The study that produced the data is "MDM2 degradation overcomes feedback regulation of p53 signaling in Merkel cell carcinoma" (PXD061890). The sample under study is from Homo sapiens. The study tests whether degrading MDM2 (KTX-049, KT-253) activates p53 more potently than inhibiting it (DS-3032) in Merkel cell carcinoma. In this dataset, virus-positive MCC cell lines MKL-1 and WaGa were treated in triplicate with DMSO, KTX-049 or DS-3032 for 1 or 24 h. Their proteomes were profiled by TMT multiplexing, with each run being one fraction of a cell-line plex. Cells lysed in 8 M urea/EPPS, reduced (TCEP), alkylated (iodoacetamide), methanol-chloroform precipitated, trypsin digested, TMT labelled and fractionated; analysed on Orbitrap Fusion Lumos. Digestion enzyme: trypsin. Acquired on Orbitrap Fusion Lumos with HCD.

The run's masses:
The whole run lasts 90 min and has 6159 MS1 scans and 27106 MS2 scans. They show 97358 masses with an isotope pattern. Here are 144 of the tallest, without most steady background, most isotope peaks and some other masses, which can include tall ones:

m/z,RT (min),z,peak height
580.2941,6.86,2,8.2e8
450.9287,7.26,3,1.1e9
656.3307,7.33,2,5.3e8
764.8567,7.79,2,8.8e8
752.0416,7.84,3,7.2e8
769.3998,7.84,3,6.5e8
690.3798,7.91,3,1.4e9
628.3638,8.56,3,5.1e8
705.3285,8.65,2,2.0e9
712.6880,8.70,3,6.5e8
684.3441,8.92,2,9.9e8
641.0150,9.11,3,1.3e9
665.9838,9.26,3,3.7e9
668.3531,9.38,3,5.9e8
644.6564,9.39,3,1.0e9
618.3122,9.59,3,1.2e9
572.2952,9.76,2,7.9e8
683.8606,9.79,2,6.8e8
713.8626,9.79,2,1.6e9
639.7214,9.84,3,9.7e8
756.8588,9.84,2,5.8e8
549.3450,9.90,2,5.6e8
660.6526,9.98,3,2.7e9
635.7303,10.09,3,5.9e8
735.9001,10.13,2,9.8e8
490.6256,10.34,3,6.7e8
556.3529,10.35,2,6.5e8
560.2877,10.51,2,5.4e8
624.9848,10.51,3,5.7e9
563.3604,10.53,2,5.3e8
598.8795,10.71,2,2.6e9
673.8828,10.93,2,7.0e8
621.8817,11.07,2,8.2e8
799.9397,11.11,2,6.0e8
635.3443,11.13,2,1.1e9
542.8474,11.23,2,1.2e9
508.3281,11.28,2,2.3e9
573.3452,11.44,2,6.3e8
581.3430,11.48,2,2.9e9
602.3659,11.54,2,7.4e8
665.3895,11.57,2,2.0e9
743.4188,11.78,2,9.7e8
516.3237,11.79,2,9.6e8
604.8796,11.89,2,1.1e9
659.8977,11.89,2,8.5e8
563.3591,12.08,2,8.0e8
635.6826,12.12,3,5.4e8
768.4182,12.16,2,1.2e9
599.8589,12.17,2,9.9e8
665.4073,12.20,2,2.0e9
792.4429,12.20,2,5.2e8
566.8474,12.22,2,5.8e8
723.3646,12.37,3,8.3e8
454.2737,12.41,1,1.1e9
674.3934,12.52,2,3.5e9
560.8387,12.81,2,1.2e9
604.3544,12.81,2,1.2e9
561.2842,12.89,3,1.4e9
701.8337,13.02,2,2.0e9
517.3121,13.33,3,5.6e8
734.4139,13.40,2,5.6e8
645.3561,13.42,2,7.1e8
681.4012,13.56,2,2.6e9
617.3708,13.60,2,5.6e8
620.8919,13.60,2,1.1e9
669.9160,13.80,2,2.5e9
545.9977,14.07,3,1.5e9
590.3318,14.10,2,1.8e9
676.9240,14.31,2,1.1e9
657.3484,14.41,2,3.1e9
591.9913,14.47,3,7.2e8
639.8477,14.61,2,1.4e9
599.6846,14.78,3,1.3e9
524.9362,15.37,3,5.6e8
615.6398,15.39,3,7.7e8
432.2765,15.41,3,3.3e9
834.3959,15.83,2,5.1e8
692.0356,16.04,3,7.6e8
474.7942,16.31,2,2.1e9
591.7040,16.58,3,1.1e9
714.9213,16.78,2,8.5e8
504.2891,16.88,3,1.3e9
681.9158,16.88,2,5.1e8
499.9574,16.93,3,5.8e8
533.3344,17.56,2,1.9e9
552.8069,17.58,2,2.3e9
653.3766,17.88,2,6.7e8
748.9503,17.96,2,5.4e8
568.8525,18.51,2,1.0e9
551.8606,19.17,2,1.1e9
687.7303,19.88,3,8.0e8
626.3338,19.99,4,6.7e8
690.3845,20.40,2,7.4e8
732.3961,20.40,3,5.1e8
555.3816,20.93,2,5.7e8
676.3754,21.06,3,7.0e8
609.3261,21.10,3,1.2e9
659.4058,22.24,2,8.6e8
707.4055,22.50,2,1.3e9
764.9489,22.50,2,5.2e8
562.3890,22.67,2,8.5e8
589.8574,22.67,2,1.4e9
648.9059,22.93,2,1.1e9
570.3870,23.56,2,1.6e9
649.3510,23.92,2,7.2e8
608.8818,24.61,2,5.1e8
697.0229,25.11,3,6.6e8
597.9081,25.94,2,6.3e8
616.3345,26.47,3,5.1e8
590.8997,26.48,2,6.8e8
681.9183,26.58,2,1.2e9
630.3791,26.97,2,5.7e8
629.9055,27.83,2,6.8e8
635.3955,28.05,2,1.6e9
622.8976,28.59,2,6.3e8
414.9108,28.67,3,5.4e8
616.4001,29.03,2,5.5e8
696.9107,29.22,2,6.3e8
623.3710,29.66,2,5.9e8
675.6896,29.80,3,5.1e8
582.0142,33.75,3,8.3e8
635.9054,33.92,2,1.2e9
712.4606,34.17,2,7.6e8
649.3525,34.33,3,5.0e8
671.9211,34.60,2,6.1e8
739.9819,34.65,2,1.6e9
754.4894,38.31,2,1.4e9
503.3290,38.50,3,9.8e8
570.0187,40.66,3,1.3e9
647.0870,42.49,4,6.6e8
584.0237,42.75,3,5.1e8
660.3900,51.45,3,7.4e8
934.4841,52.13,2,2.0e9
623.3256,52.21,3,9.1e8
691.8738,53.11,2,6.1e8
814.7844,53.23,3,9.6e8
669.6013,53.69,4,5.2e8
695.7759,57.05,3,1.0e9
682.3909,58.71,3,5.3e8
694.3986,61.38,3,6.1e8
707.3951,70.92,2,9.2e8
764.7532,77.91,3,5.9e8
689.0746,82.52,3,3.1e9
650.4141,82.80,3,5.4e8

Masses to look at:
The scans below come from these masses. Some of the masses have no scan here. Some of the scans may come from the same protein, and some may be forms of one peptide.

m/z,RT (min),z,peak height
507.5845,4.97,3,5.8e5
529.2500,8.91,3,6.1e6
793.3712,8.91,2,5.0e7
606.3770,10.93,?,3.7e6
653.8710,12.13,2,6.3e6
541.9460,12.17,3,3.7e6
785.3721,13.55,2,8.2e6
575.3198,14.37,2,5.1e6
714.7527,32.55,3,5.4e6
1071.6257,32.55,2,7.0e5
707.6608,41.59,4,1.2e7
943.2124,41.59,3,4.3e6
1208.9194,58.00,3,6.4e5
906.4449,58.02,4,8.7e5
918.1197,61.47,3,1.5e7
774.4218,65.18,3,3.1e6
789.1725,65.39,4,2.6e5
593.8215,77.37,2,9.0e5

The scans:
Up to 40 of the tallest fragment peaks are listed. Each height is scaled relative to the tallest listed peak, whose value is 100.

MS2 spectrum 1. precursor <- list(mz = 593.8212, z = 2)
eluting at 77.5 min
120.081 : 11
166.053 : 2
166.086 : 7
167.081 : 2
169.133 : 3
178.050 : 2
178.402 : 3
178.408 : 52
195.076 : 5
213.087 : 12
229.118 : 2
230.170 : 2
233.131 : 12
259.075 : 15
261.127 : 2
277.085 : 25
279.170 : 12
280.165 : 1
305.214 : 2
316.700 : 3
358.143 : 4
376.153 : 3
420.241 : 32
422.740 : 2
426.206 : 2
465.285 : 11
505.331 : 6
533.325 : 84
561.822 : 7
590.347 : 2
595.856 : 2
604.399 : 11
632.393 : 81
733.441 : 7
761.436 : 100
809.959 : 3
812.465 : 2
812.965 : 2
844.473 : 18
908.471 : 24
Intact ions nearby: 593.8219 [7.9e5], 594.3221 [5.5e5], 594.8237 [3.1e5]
ID: (+304.21)-DIVEM(+15.99)LF (0.99)
From: Osteoclast-stimulating factor 1 (OSTF1, Q92882)
Peak assignments: 120.081 [F immonium], 166.086 [y1+], 229.118 [internal VE], 233.131 [internal M(+15.99)L-CO], 259.075 [internal EM(+15.99)-H2O], 261.127 [internal M(+15.99)L], 277.085 [internal EM(+15.99)], 279.170 [y2+], 305.214 [intact tag], 358.143 [internal VEM(+15.99)-H2O], 376.153 [internal VEM(+15.99)], 420.241 [b1+], 426.206 [y3+], 505.331 [a2+], 533.325 [b2+], 561.822 [precursor-CH4SO++], 604.399 [a3+], 632.393 [b3+], 733.441 [a4+], 761.436 [b4+], 844.473 [b5-CH4SO+], 908.471 [b5+]

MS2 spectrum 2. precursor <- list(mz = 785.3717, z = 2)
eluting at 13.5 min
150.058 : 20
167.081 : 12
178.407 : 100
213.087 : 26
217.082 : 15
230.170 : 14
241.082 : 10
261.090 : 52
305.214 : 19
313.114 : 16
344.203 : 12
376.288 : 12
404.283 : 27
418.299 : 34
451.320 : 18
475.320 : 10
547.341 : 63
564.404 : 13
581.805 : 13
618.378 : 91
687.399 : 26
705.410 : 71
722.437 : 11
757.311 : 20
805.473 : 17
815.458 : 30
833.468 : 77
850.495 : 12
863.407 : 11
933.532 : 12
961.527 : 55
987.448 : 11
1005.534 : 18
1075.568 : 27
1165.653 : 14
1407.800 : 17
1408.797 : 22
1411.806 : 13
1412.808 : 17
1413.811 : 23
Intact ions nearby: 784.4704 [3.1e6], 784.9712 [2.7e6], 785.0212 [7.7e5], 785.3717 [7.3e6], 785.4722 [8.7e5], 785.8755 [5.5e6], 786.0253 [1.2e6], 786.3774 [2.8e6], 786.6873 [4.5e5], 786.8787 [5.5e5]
ID: (+304.21)-LEASQQNSEEM (0.99)
From: B-cell CLL/lymphoma 7 protein family member A (BCL7A, Q4VC05)
Peak assignments: 150.058 [y1+], 217.082 [internal SE], 261.090 [y2-H2O+], 305.214 [intact tag], 418.299 [b1+], 547.341 [b2+], 618.378 [b3+], 687.399 [b4-H2O+], 705.410 [b4+], 805.473 [a5+], 815.458 [b5-H2O+], 833.468 [b5+], 933.532 [a6+], 961.527 [b6+], 1075.568 [b7+]

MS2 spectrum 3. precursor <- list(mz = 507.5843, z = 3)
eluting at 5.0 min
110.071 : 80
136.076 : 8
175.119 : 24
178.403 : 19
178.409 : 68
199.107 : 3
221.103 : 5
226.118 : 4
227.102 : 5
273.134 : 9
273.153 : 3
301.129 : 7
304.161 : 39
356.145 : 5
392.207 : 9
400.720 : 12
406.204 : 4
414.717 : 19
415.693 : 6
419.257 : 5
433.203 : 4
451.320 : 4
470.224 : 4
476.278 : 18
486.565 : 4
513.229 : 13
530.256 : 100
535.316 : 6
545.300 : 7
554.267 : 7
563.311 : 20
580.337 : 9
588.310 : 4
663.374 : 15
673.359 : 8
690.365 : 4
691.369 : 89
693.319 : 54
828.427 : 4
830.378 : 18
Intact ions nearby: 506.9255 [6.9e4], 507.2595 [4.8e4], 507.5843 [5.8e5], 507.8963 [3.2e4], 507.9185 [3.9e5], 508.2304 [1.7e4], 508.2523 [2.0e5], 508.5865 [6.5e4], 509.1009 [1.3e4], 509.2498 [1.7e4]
ID: (+304.21)-GGGSQHYPEER (0.99)
From: SAFB-like transcription modulator (SLTM, Q9NWH9)
Peak assignments: 110.071 [H immonium], 136.076 [Y immonium], 175.119 [y1+], 199.107 [internal PE-CO], 227.102 [internal PE], 273.134 [internal HY-CO], 301.129 [internal HY], 304.161 [y2+], 356.145 [internal PEE], 406.204 [b6-NH3++], 414.717 [b6++], 415.693 [y6++], 419.257 [b2+], 433.203 [y3+], 476.278 [b3+], 513.229 [y4-NH3+], 530.256 [y4+], 535.316 [a4+], 545.300 [b4-H2O+], 563.311 [b4+], 663.374 [a5+], 673.359 [b5-H2O+], 691.369 [b5+], 693.319 [y5+], 828.427 [b6+], 830.378 [y6+]

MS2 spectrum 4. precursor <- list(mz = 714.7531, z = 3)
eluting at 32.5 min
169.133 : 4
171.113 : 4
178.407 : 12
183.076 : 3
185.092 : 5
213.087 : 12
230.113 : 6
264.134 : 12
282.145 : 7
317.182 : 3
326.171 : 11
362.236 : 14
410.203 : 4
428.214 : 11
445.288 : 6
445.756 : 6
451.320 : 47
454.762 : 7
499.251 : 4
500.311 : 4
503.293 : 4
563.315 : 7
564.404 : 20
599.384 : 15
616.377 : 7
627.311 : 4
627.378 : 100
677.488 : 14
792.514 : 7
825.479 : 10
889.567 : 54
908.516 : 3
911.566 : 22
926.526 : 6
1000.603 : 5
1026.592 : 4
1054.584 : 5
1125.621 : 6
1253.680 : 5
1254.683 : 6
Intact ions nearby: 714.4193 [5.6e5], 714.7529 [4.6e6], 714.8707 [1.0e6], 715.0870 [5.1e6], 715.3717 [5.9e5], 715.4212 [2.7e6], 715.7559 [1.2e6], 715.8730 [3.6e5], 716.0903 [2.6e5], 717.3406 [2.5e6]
ID: (+304.21)-GPPAPTTQAQPDLIK(+304.21) (0.99)
From: Integrator complex subunit 6 (INTS6, Q9UL03)
Peak assignments: 185.092 [internal PD-CO], 213.087 [internal PD], 230.113 [internal TQ], 326.171 [internal PDL], 362.236 [b1+], 428.214 [internal PTTQ], 445.288 [y5++], 451.320 [y1+], 499.251 [internal PTTQA], 500.311 [y6-H2O++], 564.404 [y2+], 599.384 [a4+], 627.311 [internal PTTQAQ], 627.378 [b4+], 677.488 [y3+], 792.514 [y4+], 825.479 [b6+], 889.567 [y5+], 908.516 [b7-H2O+], 926.526 [b7+], 1000.603 [y6-NH3+], 1026.592 [a8+], 1054.584 [b8+], 1125.621 [b9+], 1253.680 [b10+], 1254.683 [b10+ M+1]

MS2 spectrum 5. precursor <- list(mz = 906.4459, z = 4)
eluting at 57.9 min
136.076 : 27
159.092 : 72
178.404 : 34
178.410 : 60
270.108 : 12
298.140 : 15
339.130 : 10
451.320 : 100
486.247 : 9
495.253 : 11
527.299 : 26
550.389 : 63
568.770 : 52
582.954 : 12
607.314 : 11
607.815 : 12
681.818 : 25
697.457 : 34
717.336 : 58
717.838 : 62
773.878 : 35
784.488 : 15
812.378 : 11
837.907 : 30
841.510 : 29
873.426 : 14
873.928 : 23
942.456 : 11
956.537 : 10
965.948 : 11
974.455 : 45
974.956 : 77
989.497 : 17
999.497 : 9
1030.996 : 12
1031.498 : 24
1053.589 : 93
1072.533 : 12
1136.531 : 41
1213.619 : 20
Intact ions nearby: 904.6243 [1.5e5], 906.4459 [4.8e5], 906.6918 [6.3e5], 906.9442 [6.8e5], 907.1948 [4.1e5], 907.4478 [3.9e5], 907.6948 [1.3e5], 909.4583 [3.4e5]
ID: (+304.21)-SHGSTSQM(+15.99)PEALQASDLWYC(+57.02)PDGSFVK(+304.21) (0.99)
From: FK506-binding protein-like (FKBPL, Q9UIM3)
Peak assignments: 136.076 [Y immonium], 159.092 [W immonium], 270.108 [internal PDG], 298.140 [internal PEA], 451.320 [y1+], 486.247 [b7-H2O++], 495.253 [b7++], 527.299 [y7++], 550.389 [y2+], 568.770 [b8++], 607.314 [y8++], 607.815 [y8++ M+1], 681.818 [b10++], 697.457 [y3+], 717.336 [b11++], 717.838 [b11++ M+1], 773.878 [b12++], 784.488 [y4+], 837.907 [b13++], 841.510 [y5+], 873.426 [b14++], 873.928 [b14++ M+1], 956.537 [y6+], 965.948 [b16-NH3++], 974.455 [b16++], 974.956 [b16++ M+1], 989.497 [b7+], 1030.996 [b17++], 1031.498 [b17++ M+1], 1053.589 [y7+], 1072.533 [b8-CH4SO+], 1136.531 [b8+], 1213.619 [y8+]

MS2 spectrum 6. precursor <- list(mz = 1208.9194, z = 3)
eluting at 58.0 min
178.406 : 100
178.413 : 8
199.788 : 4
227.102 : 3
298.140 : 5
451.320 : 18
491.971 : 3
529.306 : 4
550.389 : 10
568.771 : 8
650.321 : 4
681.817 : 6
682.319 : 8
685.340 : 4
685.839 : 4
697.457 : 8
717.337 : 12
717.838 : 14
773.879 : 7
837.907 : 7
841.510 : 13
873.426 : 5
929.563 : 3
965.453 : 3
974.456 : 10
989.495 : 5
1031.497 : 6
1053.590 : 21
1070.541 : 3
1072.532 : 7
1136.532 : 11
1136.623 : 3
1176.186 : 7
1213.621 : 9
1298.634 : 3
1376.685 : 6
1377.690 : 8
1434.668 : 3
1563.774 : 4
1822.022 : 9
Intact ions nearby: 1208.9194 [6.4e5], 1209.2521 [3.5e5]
ID: (+304.21)-SHGSTSQM(+15.99)PEALQASDLWYC(+57.02)PDGSFVK(+304.21) at M+2 (0.99)
From: FK506-binding protein-like (FKBPL, Q9UIM3)
Peak assignments: 227.102 [internal PE], 298.140 [internal PEA], 451.320 [y1+], 529.306 [b2+], 550.389 [y2+], 568.771 [b8++], 681.817 [b10++], 682.319 [b10++ M+1], 697.457 [y3+], 717.337 [b11++], 717.838 [b11++ M+1], 773.879 [b12++], 837.907 [b13++], 841.510 [y5+], 873.426 [b14++], 965.453 [b16-H2O++], 974.456 [b16++], 989.495 [b7+], 1053.590 [y7+], 1072.532 [b8-CH4SO+], 1136.532 [b8+], 1213.621 [y8+], 1298.634 [b10-CH4SO+], 1376.685 [y9+], 1377.690 [y9+ M+1]

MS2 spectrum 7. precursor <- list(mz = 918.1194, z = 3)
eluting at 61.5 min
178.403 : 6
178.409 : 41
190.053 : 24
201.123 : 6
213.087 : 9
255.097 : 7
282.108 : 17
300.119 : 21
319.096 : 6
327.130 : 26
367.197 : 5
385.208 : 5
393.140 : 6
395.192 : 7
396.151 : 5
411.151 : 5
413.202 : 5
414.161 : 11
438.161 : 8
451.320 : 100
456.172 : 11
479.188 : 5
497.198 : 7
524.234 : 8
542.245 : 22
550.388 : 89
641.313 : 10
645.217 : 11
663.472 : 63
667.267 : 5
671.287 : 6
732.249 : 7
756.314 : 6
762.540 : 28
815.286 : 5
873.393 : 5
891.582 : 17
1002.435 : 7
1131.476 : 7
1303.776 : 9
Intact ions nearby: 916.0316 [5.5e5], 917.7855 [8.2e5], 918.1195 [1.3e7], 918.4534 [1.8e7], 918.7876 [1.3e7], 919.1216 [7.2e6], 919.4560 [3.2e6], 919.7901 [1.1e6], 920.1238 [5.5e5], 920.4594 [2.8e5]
ID: (+42.01)-M(+15.99)EPNDSTSTAVEEPDSLEVLVK(+304.21) (0.90)
From: Large proline-rich protein BAG6 (BAG6, P46379)
Peak assignments: 190.053 [b1+], 201.123 [internal SL], 213.087 [internal PD], 255.097 [b2-CH4SO+], 282.108 [internal PDS-H2O], 300.119 [internal PDS], 319.096 [b2+], 327.130 [internal PND], 413.202 [internal PDSL], 414.161 [internal PNDS], 451.320 [y1+], 456.172 [internal EPND], 542.245 [internal PDSLE], 550.388 [y2+], 641.313 [internal PDSLEV], 645.217 [b5+], 663.472 [y3+], 732.249 [b6+], 762.540 [y4+], 815.286 [b7-H2O+], 891.582 [y5+], 1303.776 [y9+]

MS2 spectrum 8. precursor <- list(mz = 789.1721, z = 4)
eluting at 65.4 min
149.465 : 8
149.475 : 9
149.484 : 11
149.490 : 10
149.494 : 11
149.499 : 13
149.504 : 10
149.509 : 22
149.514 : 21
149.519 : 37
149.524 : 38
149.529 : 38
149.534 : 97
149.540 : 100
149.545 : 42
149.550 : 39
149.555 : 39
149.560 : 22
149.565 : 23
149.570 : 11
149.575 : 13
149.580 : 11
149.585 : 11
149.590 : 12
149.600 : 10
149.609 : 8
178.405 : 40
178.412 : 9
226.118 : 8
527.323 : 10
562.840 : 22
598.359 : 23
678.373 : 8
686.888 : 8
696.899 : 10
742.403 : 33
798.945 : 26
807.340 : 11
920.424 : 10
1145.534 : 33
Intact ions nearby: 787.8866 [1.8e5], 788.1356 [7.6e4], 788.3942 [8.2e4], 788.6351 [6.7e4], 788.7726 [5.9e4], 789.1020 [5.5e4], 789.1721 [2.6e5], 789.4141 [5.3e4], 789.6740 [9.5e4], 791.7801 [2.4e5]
ID: (+304.21)-TVLHANLAAC(+57.02)QLLLGQPQLAAQSC(+57.02)DR at M+1 (0.90)
From: FK506-binding protein-like (FKBPL, Q9UIM3)
Peak assignments: 527.323 [b7++], 562.840 [b8++], 598.359 [b9++], 678.373 [b10++], 742.403 [b11++], 798.945 [b12++], 807.340 [y7+], 920.424 [y8+], 1145.534 [y10+]

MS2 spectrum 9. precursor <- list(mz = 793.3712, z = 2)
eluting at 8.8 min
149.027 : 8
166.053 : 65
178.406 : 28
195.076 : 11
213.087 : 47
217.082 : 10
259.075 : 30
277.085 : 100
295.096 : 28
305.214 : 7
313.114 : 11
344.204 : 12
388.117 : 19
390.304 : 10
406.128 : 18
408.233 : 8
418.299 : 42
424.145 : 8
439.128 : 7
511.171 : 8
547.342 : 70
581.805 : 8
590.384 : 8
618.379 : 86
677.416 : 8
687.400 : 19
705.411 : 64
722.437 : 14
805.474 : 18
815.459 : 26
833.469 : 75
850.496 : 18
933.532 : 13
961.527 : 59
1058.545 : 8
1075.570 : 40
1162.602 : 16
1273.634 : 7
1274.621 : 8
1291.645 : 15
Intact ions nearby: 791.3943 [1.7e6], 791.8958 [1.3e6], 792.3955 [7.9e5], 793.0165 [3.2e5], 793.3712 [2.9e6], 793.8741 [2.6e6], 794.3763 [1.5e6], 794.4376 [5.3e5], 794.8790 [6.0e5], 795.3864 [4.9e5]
Against scan 2, the neutral mass is about 16.00 Da heavier. Recurring here: that scan's b1+, b2+, b3+, b4+, b5+, b6+ and b7+. Moved by the same mass: scan 2's y1+ to 166.053.
ID: (+304.21)-LEASQQNSEEM(+15.99) (0.99)
From: B-cell CLL/lymphoma 7 protein family member A (BCL7A, Q4VC05)
Peak assignments: 166.053 [y1+], 217.082 [internal SE], 277.085 [y2-H2O+], 295.096 [y2+], 305.214 [intact tag], 390.304 [a1+], 406.128 [y3-H2O+], 418.299 [b1+], 511.171 [y4+], 547.342 [b2+], 590.384 [a3+], 618.379 [b3+], 677.416 [a4+], 687.400 [b4-H2O+], 705.411 [b4+], 805.474 [a5+], 815.459 [b5-H2O+], 833.469 [b5+], 933.532 [a6+], 961.527 [b6+], 1058.545 [b7-NH3+], 1075.570 [b7+], 1162.602 [b8+], 1273.634 [b9-H2O+], 1274.621 [b9-NH3+], 1291.645 [b9+]

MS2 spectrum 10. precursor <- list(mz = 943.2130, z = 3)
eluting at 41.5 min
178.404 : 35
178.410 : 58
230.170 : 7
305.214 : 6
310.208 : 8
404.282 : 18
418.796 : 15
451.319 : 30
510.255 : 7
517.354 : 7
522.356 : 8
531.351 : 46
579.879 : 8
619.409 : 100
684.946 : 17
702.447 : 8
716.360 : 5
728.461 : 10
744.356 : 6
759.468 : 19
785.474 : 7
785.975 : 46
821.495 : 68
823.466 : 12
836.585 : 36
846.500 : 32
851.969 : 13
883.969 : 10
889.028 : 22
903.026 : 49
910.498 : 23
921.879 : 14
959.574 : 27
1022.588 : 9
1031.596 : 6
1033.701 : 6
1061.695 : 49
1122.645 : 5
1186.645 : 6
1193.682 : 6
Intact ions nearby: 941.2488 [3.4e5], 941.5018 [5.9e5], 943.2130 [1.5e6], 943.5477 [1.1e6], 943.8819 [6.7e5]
ID: (+304.21)-VK(+304.21)PQPPLSDAYLSGM(+15.99)PAK(+304.21) (0.99)
From: Large proline-rich protein BAG6 (BAG6, P46379)
Peak assignments: 305.214 [intact tag], 310.208 [y3++], 404.282 [b1+], 418.796 [b2++], 451.319 [y1+], 510.255 [internal PPLSD], 522.356 [y2+], 531.351 [b4++], 579.879 [b5++], 619.409 [y3+], 684.946 [b7++], 702.447 [y4-CH4SO+], 728.461 [b8++], 759.468 [y5-CH4SO+], 785.975 [b9++], 821.495 [b10++], 823.466 [y5+], 836.585 [b2+], 846.500 [y6-CH4SO+], 851.969 [y14-CH4SO++], 883.969 [y14++], 903.026 [b11++], 910.498 [y6+], 921.879 [precursor-CH4SO+++], 959.574 [b12++], 1022.588 [b14-H2O++], 1031.596 [b14++], 1033.701 [a4+], 1061.695 [b4+], 1122.645 [y8-CH4SO+], 1186.645 [y8+], 1193.682 [y9-CH4SO+]

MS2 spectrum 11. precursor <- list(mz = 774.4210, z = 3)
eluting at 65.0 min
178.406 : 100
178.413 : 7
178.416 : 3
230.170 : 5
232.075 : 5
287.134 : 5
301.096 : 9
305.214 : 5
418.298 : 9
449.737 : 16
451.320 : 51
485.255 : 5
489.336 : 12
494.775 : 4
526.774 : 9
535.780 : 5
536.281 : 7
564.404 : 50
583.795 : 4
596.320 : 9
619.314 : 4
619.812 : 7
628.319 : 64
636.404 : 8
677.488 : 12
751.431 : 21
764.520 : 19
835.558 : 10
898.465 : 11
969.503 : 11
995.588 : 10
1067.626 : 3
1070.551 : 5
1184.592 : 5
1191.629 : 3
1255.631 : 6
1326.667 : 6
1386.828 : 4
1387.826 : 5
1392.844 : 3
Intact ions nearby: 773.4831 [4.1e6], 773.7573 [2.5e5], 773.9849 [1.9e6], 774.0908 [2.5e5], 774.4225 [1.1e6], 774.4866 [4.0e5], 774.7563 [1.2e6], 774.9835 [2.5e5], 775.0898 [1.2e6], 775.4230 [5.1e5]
ID: (+304.21)-LAFDM(+15.99)ATNAAC(+57.02)ASLLK(+304.21) (0.99)
From: Osteoclast-stimulating factor 1 (OSTF1, Q92882)
Peak assignments: 232.075 [internal AC(+57.02)], 287.134 [internal ATN], 305.214 [intact tag], 418.298 [b1+], 451.320 [y1+], 489.336 [b2+], 564.404 [y2+], 636.404 [b3+], 677.488 [y3+], 751.431 [b4+], 764.520 [y4+], 835.558 [y5+], 898.465 [b5+], 969.503 [b6+], 995.588 [y6+], 1070.551 [b7+], 1184.592 [b8+], 1191.629 [b9-CH4SO+], 1255.631 [b9+], 1326.667 [b10+]

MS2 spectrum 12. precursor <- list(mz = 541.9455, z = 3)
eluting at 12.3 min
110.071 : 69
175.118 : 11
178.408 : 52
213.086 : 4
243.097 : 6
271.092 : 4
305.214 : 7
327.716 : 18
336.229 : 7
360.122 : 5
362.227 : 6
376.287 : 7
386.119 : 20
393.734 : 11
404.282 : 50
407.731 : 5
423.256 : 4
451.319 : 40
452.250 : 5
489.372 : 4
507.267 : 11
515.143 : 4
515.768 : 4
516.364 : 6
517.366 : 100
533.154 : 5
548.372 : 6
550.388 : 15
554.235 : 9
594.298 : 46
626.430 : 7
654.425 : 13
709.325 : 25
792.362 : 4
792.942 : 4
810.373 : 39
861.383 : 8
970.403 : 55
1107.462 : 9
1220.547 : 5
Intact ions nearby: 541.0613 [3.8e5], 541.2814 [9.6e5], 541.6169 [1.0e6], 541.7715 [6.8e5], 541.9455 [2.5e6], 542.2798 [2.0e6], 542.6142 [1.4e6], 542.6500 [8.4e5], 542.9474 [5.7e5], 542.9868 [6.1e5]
ID: (+304.21)-VLHC(+57.02)TDSGFGAR (0.99)
From: Large proline-rich protein BAG6 (BAG6, P46379)
Peak assignments: 110.071 [H immonium], 175.118 [y1+], 305.214 [intact tag], 327.716 [b3++], 376.287 [a1+], 404.282 [b1+], 407.731 [b4++], 489.372 [a2+], 507.267 [y5+], 515.768 [b6++], 517.366 [b2+], 554.235 [y10++], 594.298 [y6+], 626.430 [a3+], 654.425 [b3+], 709.325 [y7+], 792.362 [y8-H2O+], 810.373 [y8+], 970.403 [y9+], 1107.462 [y10+], 1220.547 [y11+]

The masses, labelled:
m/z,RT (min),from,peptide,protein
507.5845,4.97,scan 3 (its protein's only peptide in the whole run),(+304.21)-GGGSQHYPEER,SLTM (rests on one peptide)
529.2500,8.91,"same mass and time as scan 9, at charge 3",(+304.21)-LEASQQNSEEM(+15.99),BCL7A
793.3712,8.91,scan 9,(+304.21)-LEASQQNSEEM(+15.99),BCL7A
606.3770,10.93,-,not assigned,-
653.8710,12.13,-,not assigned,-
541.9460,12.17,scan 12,(+304.21)-VLHC(+57.02)TDSGFGAR,BAG6
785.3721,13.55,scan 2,(+304.21)-LEASQQNSEEM,BCL7A
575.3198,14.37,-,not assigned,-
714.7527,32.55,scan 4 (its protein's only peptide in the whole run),(+304.21)-GPPAPTTQAQPDLIK(+304.21),INTS6 (rests on one peptide)
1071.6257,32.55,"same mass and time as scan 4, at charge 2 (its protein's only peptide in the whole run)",(+304.21)-GPPAPTTQAQPDLIK(+304.21),INTS6 (rests on one peptide)
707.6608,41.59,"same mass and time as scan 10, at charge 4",(+304.21)-VK(+304.21)PQPPLSDAYLSGM(+15.99)PAK(+304.21),BAG6
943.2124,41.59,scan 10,(+304.21)-VK(+304.21)PQPPLSDAYLSGM(+15.99)PAK(+304.21),BAG6
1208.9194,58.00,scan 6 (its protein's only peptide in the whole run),(+304.21)-SHGSTSQM(+15.99)PEALQASDLWYC(+57.02)PDGSFVK(+304.21) at M+2,FKBPL (rests on one peptide)
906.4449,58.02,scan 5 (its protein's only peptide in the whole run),(+304.21)-SHGSTSQM(+15.99)PEALQASDLWYC(+57.02)PDGSFVK(+304.21),FKBPL (rests on one peptide)
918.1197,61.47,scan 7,(+42.01)-M(+15.99)EPNDSTSTAVEEPDSLEVLVK(+304.21),BAG6
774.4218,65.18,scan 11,(+304.21)-LAFDM(+15.99)ATNAAC(+57.02)ASLLK(+304.21),OSTF1
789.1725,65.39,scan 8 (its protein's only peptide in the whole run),(+304.21)-TVLHANLAAC(+57.02)QLLLGQPQLAAQSC(+57.02)DR at M+1,FKBPL (rests on one peptide)
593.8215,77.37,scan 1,(+304.21)-DIVEM(+15.99)LF,OSTF1

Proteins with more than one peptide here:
- Scans 1 and 11: 2 peptides of Osteoclast-stimulating factor 1 (OSTF1, Q92882). These scans cover residues 120-126 and 175-190 of its 214 residues.
- Scans 5, 6 and 8: 2 peptides of FK506-binding protein-like (FKBPL, Q9UIM3). These scans cover residues 80-106 and 252-277 of its 349 residues.
- Scans 7, 10 and 12: 3 peptides of Large proline-rich protein BAG6 (BAG6, P46379). These scans cover residues 1-22, 853-864 and 1032-1049 of its 1132 residues.